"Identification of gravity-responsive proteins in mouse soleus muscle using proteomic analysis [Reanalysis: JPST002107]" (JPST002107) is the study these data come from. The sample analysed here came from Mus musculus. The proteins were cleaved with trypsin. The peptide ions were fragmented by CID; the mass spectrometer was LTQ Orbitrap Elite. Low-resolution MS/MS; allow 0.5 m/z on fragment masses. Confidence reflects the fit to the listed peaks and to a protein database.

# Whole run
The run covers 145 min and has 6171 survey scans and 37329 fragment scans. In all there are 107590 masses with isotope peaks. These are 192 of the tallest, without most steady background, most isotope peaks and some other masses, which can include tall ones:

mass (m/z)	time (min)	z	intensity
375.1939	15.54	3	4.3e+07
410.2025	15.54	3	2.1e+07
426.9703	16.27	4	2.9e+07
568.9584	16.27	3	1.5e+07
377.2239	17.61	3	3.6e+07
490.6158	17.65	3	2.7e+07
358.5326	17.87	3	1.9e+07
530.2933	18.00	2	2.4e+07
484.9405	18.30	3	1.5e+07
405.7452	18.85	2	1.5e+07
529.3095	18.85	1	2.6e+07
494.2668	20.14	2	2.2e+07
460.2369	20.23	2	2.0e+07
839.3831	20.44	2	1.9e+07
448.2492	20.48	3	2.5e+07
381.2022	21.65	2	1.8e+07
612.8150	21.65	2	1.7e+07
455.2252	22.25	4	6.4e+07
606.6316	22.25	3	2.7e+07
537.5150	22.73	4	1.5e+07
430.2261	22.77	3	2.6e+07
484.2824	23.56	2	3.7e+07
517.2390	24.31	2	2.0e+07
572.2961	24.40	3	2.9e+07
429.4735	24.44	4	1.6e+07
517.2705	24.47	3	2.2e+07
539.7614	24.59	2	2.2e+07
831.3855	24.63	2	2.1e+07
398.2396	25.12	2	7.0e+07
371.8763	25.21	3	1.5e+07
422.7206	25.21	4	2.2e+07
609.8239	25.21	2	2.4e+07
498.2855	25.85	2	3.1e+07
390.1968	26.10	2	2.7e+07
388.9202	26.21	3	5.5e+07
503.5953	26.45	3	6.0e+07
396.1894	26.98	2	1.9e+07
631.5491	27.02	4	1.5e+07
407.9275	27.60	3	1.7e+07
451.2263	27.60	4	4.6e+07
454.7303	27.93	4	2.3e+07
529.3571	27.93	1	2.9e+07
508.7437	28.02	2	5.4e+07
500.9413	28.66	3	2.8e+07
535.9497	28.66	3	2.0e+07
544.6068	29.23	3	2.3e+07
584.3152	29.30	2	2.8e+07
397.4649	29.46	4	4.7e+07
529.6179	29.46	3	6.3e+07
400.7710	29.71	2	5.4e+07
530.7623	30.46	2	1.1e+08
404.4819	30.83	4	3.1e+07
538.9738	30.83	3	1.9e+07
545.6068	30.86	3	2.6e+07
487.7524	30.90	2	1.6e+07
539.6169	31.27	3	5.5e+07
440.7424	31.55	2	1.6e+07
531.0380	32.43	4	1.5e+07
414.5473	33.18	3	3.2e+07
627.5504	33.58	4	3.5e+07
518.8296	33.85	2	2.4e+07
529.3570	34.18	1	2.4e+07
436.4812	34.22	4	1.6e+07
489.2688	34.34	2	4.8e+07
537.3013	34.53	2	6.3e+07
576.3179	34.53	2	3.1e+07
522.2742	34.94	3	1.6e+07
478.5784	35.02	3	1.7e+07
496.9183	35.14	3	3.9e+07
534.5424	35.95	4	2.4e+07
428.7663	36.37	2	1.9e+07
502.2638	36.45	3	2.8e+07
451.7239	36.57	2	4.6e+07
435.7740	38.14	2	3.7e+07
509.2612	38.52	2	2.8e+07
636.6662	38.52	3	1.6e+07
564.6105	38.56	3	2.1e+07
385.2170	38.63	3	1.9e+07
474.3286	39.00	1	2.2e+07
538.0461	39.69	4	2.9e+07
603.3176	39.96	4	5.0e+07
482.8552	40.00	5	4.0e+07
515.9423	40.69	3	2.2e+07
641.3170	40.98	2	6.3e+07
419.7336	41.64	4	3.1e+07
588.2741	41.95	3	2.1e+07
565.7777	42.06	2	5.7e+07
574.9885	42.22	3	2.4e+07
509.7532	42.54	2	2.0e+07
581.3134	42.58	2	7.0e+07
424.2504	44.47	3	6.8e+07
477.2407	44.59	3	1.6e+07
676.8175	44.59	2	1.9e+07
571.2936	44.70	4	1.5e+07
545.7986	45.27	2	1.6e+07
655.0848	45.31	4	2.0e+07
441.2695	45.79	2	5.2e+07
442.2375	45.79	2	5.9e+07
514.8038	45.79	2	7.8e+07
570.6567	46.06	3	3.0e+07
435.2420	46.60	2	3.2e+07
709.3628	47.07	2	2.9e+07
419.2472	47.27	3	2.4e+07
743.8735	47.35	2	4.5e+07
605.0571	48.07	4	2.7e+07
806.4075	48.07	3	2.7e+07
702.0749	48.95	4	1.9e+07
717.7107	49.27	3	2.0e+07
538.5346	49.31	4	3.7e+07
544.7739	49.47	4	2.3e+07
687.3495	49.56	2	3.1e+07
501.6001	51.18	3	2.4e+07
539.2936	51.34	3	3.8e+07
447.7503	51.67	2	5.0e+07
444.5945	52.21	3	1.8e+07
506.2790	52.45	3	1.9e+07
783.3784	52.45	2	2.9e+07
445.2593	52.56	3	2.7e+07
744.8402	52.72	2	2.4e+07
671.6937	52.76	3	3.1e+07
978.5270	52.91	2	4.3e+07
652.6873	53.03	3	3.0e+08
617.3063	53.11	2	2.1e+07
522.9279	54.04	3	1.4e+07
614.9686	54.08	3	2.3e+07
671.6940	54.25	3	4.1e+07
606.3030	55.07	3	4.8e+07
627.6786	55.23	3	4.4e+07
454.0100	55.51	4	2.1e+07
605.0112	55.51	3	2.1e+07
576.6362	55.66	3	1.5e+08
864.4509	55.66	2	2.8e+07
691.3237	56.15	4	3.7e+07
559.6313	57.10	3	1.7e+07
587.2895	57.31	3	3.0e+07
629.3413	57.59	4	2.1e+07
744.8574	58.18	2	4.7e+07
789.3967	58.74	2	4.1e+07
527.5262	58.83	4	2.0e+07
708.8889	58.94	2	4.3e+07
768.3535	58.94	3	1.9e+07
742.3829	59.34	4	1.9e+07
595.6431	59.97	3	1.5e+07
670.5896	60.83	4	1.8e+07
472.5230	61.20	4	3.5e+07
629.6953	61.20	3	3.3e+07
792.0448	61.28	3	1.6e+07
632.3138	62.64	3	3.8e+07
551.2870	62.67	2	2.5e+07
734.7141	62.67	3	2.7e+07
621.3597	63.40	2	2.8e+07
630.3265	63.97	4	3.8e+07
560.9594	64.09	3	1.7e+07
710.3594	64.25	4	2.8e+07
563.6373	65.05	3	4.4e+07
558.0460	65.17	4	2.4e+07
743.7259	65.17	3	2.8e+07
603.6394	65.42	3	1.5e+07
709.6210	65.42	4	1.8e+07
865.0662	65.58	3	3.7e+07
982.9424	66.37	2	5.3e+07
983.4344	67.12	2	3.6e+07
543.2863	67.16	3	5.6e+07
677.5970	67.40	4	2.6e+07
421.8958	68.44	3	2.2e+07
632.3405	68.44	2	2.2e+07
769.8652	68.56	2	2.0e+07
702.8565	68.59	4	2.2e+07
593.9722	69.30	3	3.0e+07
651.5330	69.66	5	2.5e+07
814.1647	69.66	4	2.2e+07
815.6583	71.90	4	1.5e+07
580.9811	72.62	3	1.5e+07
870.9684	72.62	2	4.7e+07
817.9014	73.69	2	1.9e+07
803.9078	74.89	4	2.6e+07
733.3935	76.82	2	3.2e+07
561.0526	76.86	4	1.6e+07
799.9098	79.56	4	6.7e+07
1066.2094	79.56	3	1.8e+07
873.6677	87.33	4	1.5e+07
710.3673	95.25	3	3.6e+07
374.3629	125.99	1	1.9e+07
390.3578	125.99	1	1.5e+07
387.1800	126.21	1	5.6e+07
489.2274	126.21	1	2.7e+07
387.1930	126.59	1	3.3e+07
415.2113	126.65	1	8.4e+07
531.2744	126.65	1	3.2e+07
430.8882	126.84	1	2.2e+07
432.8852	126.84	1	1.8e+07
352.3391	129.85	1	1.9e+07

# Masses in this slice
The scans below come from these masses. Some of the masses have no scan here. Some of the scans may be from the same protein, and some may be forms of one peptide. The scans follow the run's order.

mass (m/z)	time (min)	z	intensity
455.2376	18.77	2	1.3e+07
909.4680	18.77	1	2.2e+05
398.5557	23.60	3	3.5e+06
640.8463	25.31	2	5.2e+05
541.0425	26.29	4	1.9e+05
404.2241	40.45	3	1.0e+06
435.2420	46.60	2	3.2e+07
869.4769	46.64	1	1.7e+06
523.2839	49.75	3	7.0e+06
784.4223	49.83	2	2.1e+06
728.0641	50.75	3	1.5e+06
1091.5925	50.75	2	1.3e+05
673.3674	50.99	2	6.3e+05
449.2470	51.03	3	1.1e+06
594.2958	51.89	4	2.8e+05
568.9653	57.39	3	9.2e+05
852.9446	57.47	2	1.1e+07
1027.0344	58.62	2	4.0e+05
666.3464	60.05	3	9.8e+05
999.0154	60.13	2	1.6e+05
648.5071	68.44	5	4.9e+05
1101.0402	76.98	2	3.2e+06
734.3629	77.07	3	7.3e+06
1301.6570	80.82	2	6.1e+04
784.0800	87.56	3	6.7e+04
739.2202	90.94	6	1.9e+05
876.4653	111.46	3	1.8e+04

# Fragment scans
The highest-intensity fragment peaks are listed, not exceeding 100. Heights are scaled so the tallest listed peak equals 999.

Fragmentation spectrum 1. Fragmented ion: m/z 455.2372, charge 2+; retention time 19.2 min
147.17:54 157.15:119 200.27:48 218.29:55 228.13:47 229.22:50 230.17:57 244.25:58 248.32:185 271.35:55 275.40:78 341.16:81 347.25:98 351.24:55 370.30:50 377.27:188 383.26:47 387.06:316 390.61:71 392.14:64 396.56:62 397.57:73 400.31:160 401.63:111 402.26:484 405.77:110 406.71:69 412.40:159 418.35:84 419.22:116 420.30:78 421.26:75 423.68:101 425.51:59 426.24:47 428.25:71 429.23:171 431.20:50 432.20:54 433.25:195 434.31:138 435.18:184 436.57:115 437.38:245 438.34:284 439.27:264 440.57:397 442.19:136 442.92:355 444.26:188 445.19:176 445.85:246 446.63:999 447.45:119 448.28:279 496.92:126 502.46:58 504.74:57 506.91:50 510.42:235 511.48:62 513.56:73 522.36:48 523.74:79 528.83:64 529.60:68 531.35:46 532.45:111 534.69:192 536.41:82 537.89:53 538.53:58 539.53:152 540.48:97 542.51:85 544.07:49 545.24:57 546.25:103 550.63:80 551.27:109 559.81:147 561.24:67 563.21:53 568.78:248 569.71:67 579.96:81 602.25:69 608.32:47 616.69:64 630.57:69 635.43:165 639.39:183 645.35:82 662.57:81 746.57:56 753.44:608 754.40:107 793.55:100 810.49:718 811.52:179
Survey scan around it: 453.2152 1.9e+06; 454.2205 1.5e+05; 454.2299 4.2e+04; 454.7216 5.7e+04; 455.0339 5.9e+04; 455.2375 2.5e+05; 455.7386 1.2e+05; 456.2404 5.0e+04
Assignments:
147.17 → y(1)
157.15 → b(2)
248.32 → y(2)
271.35 → b(3)
347.25 → y(3)
377.27 → y(6)(2+)
383.26 → b(4)-17
400.31 → b(4)
405.77 → y(7)(2+)
446.63 → precursor-18(2+)
510.42 → y(4)
511.48 → y(4) isotope
545.24 → b(5)-18
546.25 → b(5)-17
639.39 → y(5)
645.35 → b(6)-17
753.44 → y(6)
754.40 → y(6) isotope
810.49 → y(7)
811.52 → y(7) isotope
Interpretation: VGNEYVTK
Posterior probability: 99%
From: Myosin-2 (Myh2, G3UW82) (or a close relative)

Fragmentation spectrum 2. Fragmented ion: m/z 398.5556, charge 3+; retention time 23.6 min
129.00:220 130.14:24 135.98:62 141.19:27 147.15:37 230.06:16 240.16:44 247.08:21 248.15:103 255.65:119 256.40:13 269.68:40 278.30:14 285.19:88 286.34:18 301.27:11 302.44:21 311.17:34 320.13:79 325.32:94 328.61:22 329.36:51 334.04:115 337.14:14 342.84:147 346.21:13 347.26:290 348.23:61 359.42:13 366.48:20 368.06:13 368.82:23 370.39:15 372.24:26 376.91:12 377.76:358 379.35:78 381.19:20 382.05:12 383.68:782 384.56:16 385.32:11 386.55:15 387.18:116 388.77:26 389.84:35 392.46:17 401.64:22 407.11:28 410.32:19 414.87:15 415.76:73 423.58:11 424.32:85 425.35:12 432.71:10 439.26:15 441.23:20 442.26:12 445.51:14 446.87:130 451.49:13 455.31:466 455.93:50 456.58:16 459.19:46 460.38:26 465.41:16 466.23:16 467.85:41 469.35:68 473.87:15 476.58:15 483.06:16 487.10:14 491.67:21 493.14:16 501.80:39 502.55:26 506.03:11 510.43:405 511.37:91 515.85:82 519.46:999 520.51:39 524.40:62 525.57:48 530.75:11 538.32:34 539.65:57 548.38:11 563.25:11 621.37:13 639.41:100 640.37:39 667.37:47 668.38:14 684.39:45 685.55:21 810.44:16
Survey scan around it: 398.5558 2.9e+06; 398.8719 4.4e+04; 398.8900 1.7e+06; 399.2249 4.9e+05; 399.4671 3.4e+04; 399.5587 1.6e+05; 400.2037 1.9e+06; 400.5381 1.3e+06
Compared with scan 1, the neutral mass is about 284.19 Da heavier. Recurring here: that scan's y(1), y(2), y(3), y(4) and y(5). Shifted by that mass, divided by the ion's charge: that scan's b(2) to 441.23 (b(4) here), b(4) to 684.39 (b(6) here), y(6)(2+) to 519.46 (y(9)(2+) here).
Assignments:
147.15 → y(1)
248.15 → y(2)
255.65 → y(4)(2+)
285.19 → b(2)
334.04 → b(6)-18(2+) or b(6)-17(2+)
342.84 → b(6)(2+)
347.26 → y(3)
424.32 → b(7)(2+) or b(4)-17
441.23 → b(4)
455.31 → y(8)(2+)
510.43 → y(4)
511.37 → y(4) isotope
519.46 → y(9)(2+)
524.40 → b(9)(2+)
639.41 → y(5)
640.37 → y(5) isotope
667.37 → b(6)-17
668.38 → b(6)-17 isotope
684.39 → b(6)
685.55 → b(6) isotope
Interpretation: [+57.0215]-VKVGNEYVTK
Posterior probability: 75%
Not ruled out: VK[+57.0215]VGNEYVTK (confidence 10%)
From: Myosin-2 (Myh2, G3UW82) (or a close relative)

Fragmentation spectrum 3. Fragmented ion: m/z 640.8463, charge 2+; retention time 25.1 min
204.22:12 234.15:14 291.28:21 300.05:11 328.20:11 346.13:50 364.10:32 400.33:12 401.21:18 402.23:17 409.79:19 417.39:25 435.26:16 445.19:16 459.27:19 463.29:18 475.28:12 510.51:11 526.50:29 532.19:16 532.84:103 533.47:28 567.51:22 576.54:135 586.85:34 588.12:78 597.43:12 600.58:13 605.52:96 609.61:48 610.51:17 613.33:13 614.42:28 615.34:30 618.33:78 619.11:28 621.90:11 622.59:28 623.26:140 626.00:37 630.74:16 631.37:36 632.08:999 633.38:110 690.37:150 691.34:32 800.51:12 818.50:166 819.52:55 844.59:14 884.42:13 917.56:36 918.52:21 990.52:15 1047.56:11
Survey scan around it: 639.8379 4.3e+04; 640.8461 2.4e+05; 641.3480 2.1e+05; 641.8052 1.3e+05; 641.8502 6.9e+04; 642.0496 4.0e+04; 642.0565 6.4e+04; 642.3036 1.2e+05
Assignments: none
Interpretation: unassigned

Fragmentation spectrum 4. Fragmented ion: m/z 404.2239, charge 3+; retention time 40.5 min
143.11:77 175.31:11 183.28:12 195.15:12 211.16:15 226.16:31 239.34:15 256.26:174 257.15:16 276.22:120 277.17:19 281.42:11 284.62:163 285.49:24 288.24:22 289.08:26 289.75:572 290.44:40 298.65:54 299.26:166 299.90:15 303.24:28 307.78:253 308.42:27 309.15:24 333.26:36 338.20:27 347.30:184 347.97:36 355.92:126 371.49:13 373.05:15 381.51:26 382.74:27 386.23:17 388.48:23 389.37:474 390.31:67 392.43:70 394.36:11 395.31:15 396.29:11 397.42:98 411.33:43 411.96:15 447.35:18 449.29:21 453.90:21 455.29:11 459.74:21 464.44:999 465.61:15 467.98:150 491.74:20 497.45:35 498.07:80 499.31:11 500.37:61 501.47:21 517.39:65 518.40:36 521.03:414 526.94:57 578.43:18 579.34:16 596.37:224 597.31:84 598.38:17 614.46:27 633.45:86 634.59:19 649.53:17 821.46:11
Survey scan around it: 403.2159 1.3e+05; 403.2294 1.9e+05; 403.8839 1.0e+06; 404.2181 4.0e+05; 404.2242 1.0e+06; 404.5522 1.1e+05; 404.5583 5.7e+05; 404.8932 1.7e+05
Assignments:
256.26 → a(2)
289.75 → y(4)(2+)
303.24 → y(2)
347.30 → y(5)(2+)
382.74 → y(6)(2+)
464.44 → y(7)(2+)
521.03 → y(8)(2+)
633.45 → b(5)
634.59 → b(5) isotope
Interpretation: [+57.0215]-ILYADFKQR
Posterior probability: 85%
From: Myosin-2 (Myh2, G3UW82) (or a close relative)

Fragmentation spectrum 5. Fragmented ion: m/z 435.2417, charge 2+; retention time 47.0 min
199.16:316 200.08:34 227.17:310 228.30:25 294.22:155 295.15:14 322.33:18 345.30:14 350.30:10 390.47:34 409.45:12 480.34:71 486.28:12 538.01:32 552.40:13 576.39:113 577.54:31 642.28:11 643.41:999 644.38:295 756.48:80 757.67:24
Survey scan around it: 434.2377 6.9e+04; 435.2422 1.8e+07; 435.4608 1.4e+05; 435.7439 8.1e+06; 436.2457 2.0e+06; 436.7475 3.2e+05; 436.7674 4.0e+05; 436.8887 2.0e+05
Assignments:
199.16 → a(2)
227.17 → b(2)
294.22 → y(2)
390.47 → b(3)
480.34 → y(4)
576.39 → b(5)
577.54 → b(5) isotope
643.41 → y(5)
644.38 → y(5) isotope
756.48 → y(6)
757.67 → y(6) isotope
Interpretation: ILYADFK
Posterior probability: 99%
From: Myosin-2 (Myh2, G3UW82) (or a close relative)

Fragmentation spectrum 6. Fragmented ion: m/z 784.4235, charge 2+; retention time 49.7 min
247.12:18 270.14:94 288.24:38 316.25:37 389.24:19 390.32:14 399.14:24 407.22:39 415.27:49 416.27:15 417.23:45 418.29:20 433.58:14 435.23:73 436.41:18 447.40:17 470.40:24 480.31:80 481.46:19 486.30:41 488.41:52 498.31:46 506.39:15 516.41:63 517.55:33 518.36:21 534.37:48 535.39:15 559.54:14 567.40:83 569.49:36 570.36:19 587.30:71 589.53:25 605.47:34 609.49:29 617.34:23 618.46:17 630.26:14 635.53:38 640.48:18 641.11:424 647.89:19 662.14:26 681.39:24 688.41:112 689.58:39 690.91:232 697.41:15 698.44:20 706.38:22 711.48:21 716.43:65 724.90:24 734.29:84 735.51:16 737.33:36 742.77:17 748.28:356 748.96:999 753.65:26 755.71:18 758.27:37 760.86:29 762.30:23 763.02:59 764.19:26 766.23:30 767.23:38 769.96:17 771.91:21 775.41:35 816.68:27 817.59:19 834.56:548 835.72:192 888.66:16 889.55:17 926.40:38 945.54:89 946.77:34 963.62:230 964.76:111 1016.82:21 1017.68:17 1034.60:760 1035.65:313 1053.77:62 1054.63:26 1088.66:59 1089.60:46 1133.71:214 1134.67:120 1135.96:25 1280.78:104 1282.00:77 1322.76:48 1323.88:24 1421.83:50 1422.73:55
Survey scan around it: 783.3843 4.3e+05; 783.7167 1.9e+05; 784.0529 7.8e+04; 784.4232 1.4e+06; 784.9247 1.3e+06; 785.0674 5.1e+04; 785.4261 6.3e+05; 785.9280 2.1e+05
Assignments:
270.14 → b(3)-18
288.24 → b(3)
407.22 → a(4)
417.23 → b(4)-18
435.23 → b(4)
436.41 → b(4) isotope
480.31 → y(4)
481.46 → y(4) isotope
516.41 → b(5)-18
534.37 → b(5)
535.39 → b(5) isotope
567.40 → y(10)(2+)
587.30 → b(6)-18
605.47 → b(6)
609.49 → y(5)
641.11 → y(11)(2+)
716.43 → b(7)-18
734.29 → b(7) or y(13)(2+)
737.33 → y(6)
834.56 → y(7)
835.72 → y(7) isotope
945.54 → y(8)-18
963.62 → y(8)
964.76 → y(8) isotope
1034.60 → y(9)
1035.65 → y(9) isotope
1088.66 → b(10)
1089.60 → b(10) isotope
1133.71 → y(10)
1134.67 → y(10) isotope
1280.78 → y(11)
1322.76 → b(12)
1323.88 → b(12) isotope
1421.83 → b(13)
1422.73 → b(13) isotope
Interpretation: TSVFVAEPKESFVK
Posterior probability: 99%
From: Myosin-2 (Myh2, G3UW82)

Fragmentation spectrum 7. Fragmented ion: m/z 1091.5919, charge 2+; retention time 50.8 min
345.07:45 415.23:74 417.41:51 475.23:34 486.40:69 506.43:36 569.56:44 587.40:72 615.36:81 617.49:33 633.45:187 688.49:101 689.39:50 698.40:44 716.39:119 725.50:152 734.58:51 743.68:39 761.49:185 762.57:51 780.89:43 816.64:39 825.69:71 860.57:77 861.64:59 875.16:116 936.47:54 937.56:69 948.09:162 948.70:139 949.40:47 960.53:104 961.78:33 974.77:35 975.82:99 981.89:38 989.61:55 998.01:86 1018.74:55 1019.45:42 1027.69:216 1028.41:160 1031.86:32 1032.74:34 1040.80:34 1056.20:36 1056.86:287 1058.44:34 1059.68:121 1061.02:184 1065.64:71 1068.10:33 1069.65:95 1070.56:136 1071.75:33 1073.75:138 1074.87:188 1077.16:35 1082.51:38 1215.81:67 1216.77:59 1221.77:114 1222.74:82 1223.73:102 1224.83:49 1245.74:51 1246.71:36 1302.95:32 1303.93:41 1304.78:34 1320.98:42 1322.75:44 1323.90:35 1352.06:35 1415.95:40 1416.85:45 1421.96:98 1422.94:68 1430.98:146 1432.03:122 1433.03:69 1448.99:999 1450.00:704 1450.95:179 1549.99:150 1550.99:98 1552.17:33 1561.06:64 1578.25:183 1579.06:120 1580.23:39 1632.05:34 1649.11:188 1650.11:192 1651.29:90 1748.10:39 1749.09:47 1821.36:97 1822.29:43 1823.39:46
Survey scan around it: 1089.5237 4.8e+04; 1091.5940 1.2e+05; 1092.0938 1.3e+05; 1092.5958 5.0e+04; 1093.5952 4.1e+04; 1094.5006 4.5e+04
Against scan 6, the neutral mass is about 614.34 Da heavier. The peaks in common include that scan's b(12) and b(13). Moved by the same mass: that scan's y(5) to 1223.73 (y(11) here), y(6) to 1352.06 (y(12) here), y(7) to 1448.99 (y(13) here), y(9) to 1649.11 (y(15) here), y(10) to 1748.10 (y(16) here).
Assignments:
417.41 → b(4)-18
506.43 → a(5)
587.40 → b(6)-18
615.36 → y(6)-18
633.45 → y(6)
716.39 → b(7)-18 or y(13)-18(2+)
734.58 → b(7)
743.68 → y(7)-18
761.49 → y(7)
762.57 → y(7) isotope
860.57 → y(8)
948.09 → y(17)(2+)
998.01 → y(18)(2+)
1070.56 → b(10)-18
1223.73 → y(11)
1224.83 → y(11) isotope
1322.75 → b(12)
1323.90 → b(12) isotope
1352.06 → y(12)
1421.96 → b(13)
1422.94 → b(13) isotope
1430.98 → y(13)-18
1432.03 → y(13)-18 isotope
1448.99 → y(13)
1450.00 → y(13) isotope
1549.99 → b(14)
1550.99 → b(14) isotope
1561.06 → y(14)-17
1632.05 → y(15)-17
1649.11 → y(15)
1650.11 → y(15) isotope
1748.10 → y(16)
1749.09 → y(16) isotope
1821.36 → b(17)
1822.29 → b(17) isotope
Interpretation: TSVFVAEPKESFVKGTIQSK
Posterior probability: 99%
From: Myosin-2 (Myh2, G3UW82)

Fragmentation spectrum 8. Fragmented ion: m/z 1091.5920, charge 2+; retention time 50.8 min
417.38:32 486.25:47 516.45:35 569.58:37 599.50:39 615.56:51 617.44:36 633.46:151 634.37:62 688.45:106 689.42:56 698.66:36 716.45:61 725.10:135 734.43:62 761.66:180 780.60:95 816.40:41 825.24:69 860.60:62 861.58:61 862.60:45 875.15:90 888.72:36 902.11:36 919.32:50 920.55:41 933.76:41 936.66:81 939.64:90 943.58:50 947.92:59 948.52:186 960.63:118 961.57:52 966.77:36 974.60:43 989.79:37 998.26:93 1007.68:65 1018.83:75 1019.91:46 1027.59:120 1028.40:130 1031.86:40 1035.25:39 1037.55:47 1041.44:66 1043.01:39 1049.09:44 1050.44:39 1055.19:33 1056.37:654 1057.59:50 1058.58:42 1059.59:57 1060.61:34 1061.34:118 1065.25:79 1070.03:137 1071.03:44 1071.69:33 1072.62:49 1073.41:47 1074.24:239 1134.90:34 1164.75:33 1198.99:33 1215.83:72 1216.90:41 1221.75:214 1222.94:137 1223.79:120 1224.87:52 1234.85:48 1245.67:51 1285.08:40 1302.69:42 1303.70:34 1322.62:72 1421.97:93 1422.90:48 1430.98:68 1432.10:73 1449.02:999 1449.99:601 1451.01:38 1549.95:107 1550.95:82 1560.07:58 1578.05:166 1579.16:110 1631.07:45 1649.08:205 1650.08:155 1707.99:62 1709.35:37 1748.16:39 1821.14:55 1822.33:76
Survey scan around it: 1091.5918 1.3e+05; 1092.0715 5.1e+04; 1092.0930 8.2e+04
Same precursor as scan 7 and at about the same time. Recurring here: scan 7's b(17), y(6), y(7), y(8), y(11), y(13), y(15) and y(16).
Assignments:
417.38 → b(4)-18
516.45 → b(5)-18
615.56 → y(6)-18
633.46 → y(6)
634.37 → y(6) isotope
716.45 → b(7)-18
725.10 → y(13)(2+)
761.66 → y(7)
780.60 → y(14)-18(2+)
825.24 → y(15)(2+)
860.60 → y(8)
989.79 → y(9)-18
1007.68 → y(9)
1071.69 → b(10)-17
1223.79 → y(11)
1224.87 → y(11) isotope
1421.97 → b(13)
1422.90 → b(13) isotope
1430.98 → y(13)-18
1449.02 → y(13)
1449.99 → y(13) isotope
1549.95 → b(14)
1550.95 → b(14) isotope
1560.07 → y(14)-18
1578.05 → y(14)
1579.16 → y(14) isotope
1631.07 → y(15)-18
1649.08 → y(15)
1650.08 → y(15) isotope
1707.99 → b(16)
1748.16 → y(16)
1821.14 → b(17)
1822.33 → b(17) isotope
Interpretation: TSVFVAEPKESFVKGTIQSK
Posterior probability: 99%
From: Myosin-2 (Myh2, G3UW82)

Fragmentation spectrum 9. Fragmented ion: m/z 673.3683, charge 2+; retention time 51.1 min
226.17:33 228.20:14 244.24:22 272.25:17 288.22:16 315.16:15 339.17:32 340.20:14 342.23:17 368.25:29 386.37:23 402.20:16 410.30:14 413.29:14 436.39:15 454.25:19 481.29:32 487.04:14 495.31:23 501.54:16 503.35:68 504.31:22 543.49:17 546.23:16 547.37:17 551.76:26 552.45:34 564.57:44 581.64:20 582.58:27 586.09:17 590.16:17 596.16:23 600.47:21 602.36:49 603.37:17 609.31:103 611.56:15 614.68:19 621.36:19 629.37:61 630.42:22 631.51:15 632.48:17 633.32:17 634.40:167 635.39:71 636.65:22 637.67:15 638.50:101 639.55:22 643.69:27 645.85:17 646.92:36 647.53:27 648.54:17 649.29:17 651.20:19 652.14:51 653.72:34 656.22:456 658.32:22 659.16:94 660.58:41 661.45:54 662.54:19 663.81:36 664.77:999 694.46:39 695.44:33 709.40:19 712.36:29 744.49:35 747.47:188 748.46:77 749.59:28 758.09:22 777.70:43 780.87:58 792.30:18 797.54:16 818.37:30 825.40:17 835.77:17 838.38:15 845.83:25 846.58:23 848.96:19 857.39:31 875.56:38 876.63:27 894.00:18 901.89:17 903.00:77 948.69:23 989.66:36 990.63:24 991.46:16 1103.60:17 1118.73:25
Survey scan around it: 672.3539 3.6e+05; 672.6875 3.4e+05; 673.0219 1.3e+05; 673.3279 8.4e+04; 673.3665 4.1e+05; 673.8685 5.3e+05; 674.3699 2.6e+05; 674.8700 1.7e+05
Assignments:
226.17 → b(2)-18
244.24 → b(2)
339.17 → b(3)-18
495.31 → y(8)(2+)
503.35 → y(4)
504.31 → y(4) isotope
609.31 → y(10)(2+)
634.40 → y(5)
635.39 → y(5) isotope
664.77 → precursor-18(2+)
694.46 → b(6)-18
712.36 → b(6)
747.47 → y(6)
748.46 → y(6) isotope
875.56 → y(7)
876.63 → y(7) isotope
989.66 → y(8)
990.63 → y(8) isotope
Interpretation: ENLNKLMTNLR
Posterior probability: 99%
From: Myosin-2 (Myh2, G3UW82) (or a close relative)

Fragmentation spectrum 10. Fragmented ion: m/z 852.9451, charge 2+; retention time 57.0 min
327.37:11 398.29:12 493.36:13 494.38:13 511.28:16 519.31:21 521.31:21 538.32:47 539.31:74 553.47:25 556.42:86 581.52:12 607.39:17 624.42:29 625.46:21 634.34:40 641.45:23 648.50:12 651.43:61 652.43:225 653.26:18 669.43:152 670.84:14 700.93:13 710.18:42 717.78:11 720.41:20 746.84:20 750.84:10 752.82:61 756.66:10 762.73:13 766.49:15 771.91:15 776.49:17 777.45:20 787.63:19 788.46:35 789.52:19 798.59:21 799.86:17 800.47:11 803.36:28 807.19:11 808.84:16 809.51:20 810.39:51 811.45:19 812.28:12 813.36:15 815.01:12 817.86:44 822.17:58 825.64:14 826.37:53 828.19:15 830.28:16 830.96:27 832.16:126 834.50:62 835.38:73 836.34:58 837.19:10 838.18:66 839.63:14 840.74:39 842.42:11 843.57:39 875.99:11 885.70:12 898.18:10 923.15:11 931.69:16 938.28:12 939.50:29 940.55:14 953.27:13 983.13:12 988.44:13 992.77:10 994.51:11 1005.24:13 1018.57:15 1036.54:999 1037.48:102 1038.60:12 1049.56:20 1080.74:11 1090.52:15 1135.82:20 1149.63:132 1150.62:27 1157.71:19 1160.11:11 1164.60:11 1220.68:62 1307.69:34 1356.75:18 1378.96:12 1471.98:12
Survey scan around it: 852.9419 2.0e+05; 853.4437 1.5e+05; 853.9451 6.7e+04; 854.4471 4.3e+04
Assignments:
538.32 → b(6)-18
539.31 → b(6)-17
556.42 → b(6)
641.45 → a(7)
651.43 → b(7)-18
652.43 → b(7)-17
653.26 → b(7)-17 isotope
669.43 → b(7)
803.36 → y(15)(2+)
810.39 → y(7)
811.45 → y(7) isotope
939.50 → y(8)
940.55 → y(8) isotope
1036.54 → y(9)
1037.48 → y(9) isotope
1149.63 → y(10)
1150.62 → y(10) isotope
1220.68 → y(11)
1307.69 → y(12)
Interpretation: VLNASAIPEGQYIDSK
Posterior probability: 99%
From: Myosin-2 (Myh2, G3UW82)

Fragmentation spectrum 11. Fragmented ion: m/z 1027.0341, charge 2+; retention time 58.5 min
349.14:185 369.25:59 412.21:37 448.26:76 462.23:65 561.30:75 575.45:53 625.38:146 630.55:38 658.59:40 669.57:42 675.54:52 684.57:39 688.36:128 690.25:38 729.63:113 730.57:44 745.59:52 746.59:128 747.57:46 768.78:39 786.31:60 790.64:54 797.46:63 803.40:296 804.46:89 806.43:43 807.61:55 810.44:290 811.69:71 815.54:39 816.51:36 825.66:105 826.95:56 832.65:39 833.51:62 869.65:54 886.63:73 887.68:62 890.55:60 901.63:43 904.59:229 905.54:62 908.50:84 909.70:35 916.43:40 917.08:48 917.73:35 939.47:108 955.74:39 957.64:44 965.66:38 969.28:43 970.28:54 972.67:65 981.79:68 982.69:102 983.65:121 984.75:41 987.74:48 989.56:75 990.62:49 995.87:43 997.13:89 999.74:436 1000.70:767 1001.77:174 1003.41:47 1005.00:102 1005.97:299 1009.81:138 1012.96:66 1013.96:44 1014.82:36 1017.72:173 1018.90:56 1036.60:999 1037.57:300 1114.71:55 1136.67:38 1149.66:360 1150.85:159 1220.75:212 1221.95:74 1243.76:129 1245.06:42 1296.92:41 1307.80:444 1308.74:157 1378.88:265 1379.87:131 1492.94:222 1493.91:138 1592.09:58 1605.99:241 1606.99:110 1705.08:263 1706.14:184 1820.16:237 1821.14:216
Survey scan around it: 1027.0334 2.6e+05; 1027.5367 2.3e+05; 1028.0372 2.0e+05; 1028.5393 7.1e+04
Compared with scan 10, the neutral mass is about 348.18 Da heavier. Recurring here: that scan's y(7), y(8), y(9), y(10), y(11), y(12) and y(15)(2+). Moved by the same mass: scan 10's b(6) to 904.59 (b(8) here), b(7) to 1017.72 (b(9) here).
Assignments:
349.14 → y(3) or b(2)
448.26 → b(3)
462.23 → y(4)
561.30 → b(4)
575.45 → y(10)(2+)
625.38 → y(5)
658.59 → b(5)-17
675.54 → b(5)
729.63 → b(6)-17
730.57 → b(6)-17 isotope
746.59 → b(6)
747.57 → b(6) isotope
803.40 → y(15)(2+)
810.44 → y(7)
815.54 → b(7)-18
833.51 → b(7)
886.63 → b(8)-18
904.59 → b(8)
905.54 → b(8) isotope
917.08 → y(17)(2+)
939.47 → y(8)
999.74 → b(9)-18
1000.70 → b(9)-17
1001.77 → b(9)-17 isotope
1017.72 → b(9)
1018.90 → b(9) isotope
1036.60 → y(9)
1037.57 → y(9) isotope
1114.71 → b(10)
1149.66 → y(10)
1150.85 → y(10) isotope
1220.75 → y(11)
1243.76 → b(11)
1307.80 → y(12)
1308.74 → y(12) isotope
1378.88 → y(13)
1379.87 → y(13) isotope
1492.94 → y(14)
1493.91 → y(14) isotope
1592.09 → b(14)
1605.99 → y(15)
1606.99 → y(15) isotope
1705.08 → y(16) or b(15)
1820.16 → b(16)
1821.14 → b(16) isotope
Interpretation: [+57.0215]-YKVLNASAIPEGQYIDSK
Posterior probability: 70%
From: Myosin-2 (Myh2, G3UW82), if the peptide is right

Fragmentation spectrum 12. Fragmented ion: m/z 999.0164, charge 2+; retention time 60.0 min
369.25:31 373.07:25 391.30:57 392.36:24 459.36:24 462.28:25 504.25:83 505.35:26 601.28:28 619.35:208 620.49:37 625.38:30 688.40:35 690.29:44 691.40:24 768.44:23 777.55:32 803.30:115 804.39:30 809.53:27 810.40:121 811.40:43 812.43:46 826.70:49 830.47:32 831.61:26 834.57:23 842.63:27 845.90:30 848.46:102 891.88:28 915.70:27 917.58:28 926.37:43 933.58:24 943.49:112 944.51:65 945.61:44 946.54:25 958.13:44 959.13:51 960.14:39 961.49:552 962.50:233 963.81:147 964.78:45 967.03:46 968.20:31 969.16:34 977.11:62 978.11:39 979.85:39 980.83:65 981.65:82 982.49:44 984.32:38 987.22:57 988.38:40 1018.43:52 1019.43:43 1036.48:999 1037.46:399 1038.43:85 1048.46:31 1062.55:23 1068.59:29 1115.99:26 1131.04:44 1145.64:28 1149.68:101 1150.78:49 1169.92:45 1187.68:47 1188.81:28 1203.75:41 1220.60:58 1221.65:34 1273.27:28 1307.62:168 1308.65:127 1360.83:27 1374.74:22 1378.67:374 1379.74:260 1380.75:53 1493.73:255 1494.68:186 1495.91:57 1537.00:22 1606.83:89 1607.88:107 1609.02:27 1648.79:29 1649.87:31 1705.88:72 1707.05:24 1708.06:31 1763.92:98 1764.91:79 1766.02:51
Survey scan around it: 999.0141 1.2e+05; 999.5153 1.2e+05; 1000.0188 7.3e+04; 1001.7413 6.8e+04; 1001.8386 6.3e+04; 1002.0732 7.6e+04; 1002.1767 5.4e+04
Relative to scan 10, the neutral mass is about 292.14 Da heavier. Shared peaks include that scan's y(7), y(9), y(10), y(11) and y(12). Moved by the same mass: that scan's b(6) to 848.46 (b(8) here), b(7) to 961.49 (b(9) here).
Assignments:
391.30 → b(3)
462.28 → y(4)
504.25 → b(4)
505.35 → b(4) isotope
601.28 → b(5)-18
619.35 → b(5)
620.49 → b(5) isotope
625.38 → y(5)
690.29 → b(6)
691.40 → b(6) isotope
777.55 → b(7)
810.40 → y(7)
811.40 → y(7) isotope
830.47 → b(8)-18
848.46 → b(8)
933.58 → a(9)
943.49 → b(9)-18
961.49 → b(9)
962.50 → b(9) isotope
1018.43 → y(9)-18
1036.48 → y(9)
1037.46 → y(9) isotope
1149.68 → y(10)
1150.78 → y(10) isotope
1187.68 → b(11)
1188.81 → b(11) isotope
1220.60 → y(11)
1221.65 → y(11) isotope
1307.62 → y(12)
1308.65 → y(12) isotope
1378.67 → y(13)
1379.74 → y(13) isotope
1493.73 → y(14)
1494.68 → y(14) isotope
1606.83 → y(15)
1607.88 → y(15) isotope
1648.79 → b(15)
1649.87 → b(15) isotope
1705.88 → y(16)
1707.05 → y(16) isotope
1763.92 → b(16)
1764.91 → b(16) isotope
Interpretation: YKVLN[+0.9840]ASAIPEGQYIDSK
Posterior probability: 99%
From: Myosin-2 (Myh2, G3UW82)

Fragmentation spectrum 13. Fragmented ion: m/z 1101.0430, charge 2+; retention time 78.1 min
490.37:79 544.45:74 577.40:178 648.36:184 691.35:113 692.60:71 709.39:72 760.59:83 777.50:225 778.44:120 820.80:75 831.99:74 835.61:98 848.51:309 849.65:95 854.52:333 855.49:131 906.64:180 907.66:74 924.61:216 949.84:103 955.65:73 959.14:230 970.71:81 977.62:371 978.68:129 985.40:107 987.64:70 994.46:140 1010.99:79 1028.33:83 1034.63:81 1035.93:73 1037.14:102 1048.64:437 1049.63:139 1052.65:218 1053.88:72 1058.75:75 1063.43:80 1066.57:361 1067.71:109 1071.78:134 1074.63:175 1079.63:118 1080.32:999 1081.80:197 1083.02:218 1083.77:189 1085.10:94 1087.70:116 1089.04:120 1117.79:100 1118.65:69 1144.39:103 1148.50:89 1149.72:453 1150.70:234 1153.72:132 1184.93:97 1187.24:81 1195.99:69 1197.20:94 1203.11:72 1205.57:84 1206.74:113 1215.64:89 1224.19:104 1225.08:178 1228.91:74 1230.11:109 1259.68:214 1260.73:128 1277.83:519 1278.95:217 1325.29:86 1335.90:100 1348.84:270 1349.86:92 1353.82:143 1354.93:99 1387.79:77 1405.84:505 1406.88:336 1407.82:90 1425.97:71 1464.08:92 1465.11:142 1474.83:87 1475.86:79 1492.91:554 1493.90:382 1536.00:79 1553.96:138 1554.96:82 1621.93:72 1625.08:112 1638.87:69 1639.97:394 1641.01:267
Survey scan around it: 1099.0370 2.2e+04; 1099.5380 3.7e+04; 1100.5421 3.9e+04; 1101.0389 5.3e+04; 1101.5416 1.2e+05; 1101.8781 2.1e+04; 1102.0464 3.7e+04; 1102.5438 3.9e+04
Assignments:
490.37 → y(6)
544.45 → b(5)-18
577.40 → y(7)
648.36 → y(8)
777.50 → y(9)
778.44 → y(9) isotope
820.80 → y(18)(2+)
835.61 → b(8)-18
848.51 → y(10)
849.65 → y(10) isotope
906.64 → b(9)-18
924.61 → b(9)
977.62 → y(11)
978.68 → y(11) isotope
1034.63 → b(10)-18
1048.64 → y(12)
1049.63 → y(12) isotope
1052.65 → b(10)
1149.72 → y(13)
1150.70 → y(13) isotope
1153.72 → b(11)
1206.74 → b(12)-18
1277.83 → y(14)
1278.95 → y(14) isotope
1335.90 → b(13)-18
1348.84 → y(15)
1349.86 → y(15) isotope
1353.82 → b(13)
1354.93 → b(13) isotope
1387.79 → y(16)-18
1405.84 → y(16)
1406.88 → y(16) isotope
1474.83 → y(17)-18
1492.91 → y(17)
1493.90 → y(17) isotope
1536.00 → b(15)-18
1553.96 → b(15)
1554.96 → b(15) isotope
1621.93 → y(18)-18
1625.08 → b(16)
1639.97 → y(18)
1641.01 → y(18) isotope
Interpretation: TLAYLFSGAQTAEAEASSGGAAK
Posterior probability: 99%
From: Myosin-2 (Myh2, G3UW82)

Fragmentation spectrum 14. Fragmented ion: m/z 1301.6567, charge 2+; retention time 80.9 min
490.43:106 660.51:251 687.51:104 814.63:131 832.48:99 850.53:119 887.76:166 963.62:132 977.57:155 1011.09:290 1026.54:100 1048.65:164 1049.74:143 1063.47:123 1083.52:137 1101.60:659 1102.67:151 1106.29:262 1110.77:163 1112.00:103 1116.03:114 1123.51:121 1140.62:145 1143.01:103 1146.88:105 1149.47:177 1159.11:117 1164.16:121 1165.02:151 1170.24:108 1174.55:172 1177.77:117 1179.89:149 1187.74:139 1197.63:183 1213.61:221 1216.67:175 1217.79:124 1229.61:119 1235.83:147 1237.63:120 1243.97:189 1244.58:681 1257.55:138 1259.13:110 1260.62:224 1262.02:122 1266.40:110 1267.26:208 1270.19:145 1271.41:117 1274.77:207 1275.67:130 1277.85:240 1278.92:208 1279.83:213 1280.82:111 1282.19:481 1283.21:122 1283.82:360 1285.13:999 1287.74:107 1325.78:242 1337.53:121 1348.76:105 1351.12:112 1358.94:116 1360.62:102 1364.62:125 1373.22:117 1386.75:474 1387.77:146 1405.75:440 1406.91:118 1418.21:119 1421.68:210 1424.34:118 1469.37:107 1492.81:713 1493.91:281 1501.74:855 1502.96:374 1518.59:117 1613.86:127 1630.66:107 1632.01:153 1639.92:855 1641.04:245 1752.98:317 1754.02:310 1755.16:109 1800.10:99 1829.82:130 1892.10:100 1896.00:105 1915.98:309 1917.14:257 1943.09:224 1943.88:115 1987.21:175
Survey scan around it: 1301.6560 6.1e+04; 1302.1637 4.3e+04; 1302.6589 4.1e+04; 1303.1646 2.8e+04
Relative to scan 13, this peptide measures about 401.23 Da heavier. Recurring here: scan 13's y(6), y(11), y(12), y(14), y(15), y(16), y(17) and y(18). Moved by the same mass: that scan's b(9) to 1325.78 (b(13) here).
Assignments:
490.43 → y(6)
687.51 → b(7)
832.48 → b(8)-18
850.53 → b(8)
963.62 → b(9)
977.57 → y(11)
1048.65 → y(12)
1110.77 → b(10)
1197.63 → b(11)
1277.85 → y(14)
1278.92 → y(14) isotope
1325.78 → b(13)
1348.76 → y(15)
1405.75 → y(16)
1406.91 → y(16) isotope
1492.81 → y(17)
1493.91 → y(17) isotope
1639.92 → y(18)
1641.04 → y(18) isotope
1752.98 → y(19)
1754.02 → y(19) isotope
1915.98 → y(20)
1917.14 → y(20) isotope
Interpretation: SSVKTLAYLFSGAQTAEAEASSGGAAK
Posterior probability: 99%
From: Myosin-2 (Myh2, G3UW82)

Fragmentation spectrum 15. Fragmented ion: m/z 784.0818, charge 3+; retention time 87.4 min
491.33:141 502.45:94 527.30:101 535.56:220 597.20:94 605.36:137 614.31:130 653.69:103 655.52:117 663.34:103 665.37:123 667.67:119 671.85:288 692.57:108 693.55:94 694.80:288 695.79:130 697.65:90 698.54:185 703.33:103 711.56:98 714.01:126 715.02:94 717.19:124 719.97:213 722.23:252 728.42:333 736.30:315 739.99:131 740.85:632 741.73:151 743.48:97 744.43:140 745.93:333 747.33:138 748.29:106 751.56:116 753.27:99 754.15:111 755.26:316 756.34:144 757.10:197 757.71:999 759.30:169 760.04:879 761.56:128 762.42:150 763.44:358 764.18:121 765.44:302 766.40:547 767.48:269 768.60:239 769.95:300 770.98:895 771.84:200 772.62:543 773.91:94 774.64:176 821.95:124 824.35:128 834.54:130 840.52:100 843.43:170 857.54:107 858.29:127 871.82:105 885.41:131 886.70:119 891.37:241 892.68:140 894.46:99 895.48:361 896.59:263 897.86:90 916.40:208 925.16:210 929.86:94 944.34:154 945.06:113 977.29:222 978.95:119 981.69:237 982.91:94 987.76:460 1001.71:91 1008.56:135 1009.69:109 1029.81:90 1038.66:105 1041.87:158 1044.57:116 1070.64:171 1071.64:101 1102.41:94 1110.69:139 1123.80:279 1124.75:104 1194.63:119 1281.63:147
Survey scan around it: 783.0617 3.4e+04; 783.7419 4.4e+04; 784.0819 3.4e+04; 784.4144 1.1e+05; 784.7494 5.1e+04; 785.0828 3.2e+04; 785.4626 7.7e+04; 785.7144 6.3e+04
Assignments:
502.45 → y(4)
535.56 → b(10)(2+)
614.31 → b(12)(2+)
665.37 → y(5)
671.85 → b(13)(2+)
728.42 → b(14)(2+)
766.40 → y(6)
767.48 → y(6) isotope
843.43 → b(16)(2+)
885.41 → b(8)
895.48 → y(7)
896.59 → y(7) isotope
925.16 → b(17)(2+)
977.29 → y(18)(2+)
981.69 → b(18)(2+)
1008.56 → y(8)
1009.69 → y(8) isotope
1194.63 → y(10)
1281.63 → y(11)
Interpretation: IHFGTTGK[+43.0058]LASADIETYLLEK
Posterior probability: 75%
Not ruled out: [+43.0058]-IHFGTTGKLASADIETYLLEK (confidence 10%)
From: Myosin-2 (Myh2, G3UW82) (or a close relative)

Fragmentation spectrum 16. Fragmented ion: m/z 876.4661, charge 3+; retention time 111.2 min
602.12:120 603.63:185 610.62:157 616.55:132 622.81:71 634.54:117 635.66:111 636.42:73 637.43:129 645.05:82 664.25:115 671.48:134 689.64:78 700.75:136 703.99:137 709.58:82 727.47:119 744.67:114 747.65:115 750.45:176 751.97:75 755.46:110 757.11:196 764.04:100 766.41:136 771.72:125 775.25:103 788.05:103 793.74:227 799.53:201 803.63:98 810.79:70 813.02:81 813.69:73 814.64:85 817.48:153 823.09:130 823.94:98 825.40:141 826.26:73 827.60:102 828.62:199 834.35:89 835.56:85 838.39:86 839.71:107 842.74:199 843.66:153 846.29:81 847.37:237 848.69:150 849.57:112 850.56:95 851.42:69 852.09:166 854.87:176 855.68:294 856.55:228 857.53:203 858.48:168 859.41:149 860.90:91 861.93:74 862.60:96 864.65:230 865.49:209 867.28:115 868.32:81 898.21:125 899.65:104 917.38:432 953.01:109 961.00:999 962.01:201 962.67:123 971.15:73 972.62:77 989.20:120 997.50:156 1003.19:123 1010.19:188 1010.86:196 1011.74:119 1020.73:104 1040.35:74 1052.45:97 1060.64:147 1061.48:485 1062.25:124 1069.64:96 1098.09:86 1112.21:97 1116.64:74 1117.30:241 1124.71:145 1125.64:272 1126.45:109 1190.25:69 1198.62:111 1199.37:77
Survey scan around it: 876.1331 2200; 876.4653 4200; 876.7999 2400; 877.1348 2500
Assignments:
917.38 → y(15)(2+)
961.00 → y(16)(2+)
972.62 → y(8)-17
1010.19 → y(17)(2+)
1060.64 → y(18)(2+)
1124.71 → y(19)(2+)
1125.64 → b(11)
1126.45 → b(11) isotope
Interpretation: GSSFQTVSALFRENLNKLMTNLR selected as M+1
Posterior probability: 75%
Not ruled out: GSSFQTVSALFREN[+0.9840]LNKLMTNLR (confidence 15%); GSSFQTVSALFRENLN[+0.9840]KLMTNLR (confidence 5%)
From: Myosin-2 (Myh2, G3UW82) (or a close relative)

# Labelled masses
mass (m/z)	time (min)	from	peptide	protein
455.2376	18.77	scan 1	VGNEYVTK	Myh2 (or a close relative)
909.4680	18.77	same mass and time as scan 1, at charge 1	VGNEYVTK	Myh2 (or a close relative)
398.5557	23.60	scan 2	[+57.0215]-VKVGNEYVTK (site uncertain)	Myh2 (or a close relative)
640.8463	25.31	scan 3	unknown	-
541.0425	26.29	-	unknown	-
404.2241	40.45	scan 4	[+57.0215]-ILYADFKQR	Myh2 (or a close relative)
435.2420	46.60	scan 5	ILYADFK	Myh2 (or a close relative)
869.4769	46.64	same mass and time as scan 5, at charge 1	ILYADFK	Myh2 (or a close relative)
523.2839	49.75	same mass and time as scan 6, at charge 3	TSVFVAEPKESFVK	Myh2
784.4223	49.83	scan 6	TSVFVAEPKESFVK	Myh2
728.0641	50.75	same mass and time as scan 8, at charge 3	TSVFVAEPKESFVKGTIQSK	Myh2
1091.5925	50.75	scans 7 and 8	TSVFVAEPKESFVKGTIQSK	Myh2
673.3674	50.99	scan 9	ENLNKLMTNLR	Myh2 (or a close relative)
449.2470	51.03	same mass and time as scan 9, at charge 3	ENLNKLMTNLR	Myh2 (or a close relative)
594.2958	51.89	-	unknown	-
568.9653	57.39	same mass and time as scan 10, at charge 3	VLNASAIPEGQYIDSK	Myh2
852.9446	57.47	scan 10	VLNASAIPEGQYIDSK	Myh2
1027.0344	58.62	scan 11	[+57.0215]-YKVLNASAIPEGQYIDSK (uncertain)	Myh2, if the peptide is right
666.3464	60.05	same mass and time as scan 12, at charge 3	YKVLN[+0.9840]ASAIPEGQYIDSK	Myh2
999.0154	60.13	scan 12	YKVLN[+0.9840]ASAIPEGQYIDSK	Myh2
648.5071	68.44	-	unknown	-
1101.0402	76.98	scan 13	TLAYLFSGAQTAEAEASSGGAAK	Myh2
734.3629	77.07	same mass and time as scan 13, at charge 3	TLAYLFSGAQTAEAEASSGGAAK	Myh2
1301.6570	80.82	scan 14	SSVKTLAYLFSGAQTAEAEASSGGAAK	Myh2
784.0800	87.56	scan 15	IHFGTTGK[+43.0058]LASADIETYLLEK (site uncertain)	Myh2 (or a close relative)
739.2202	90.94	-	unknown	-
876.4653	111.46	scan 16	GSSFQTVSALFRENLNKLMTNLR selected as M+1 (uncertain)	Myh2 (or a close relative)

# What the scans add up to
- Scans 1, 2, 4, 5, 6, 7, 8, 9, 10, 12, 13, 14, 15 and 16: 13 peptides of Myosin-2 (Myh2, G3UW82). These scans cover residues 36-55, 253-273, 407-416, 615-641, 648-670 and 720-746 of its 1942 residues. 7 of the peptides could also come from a close relative. Scan 11 may belong here too.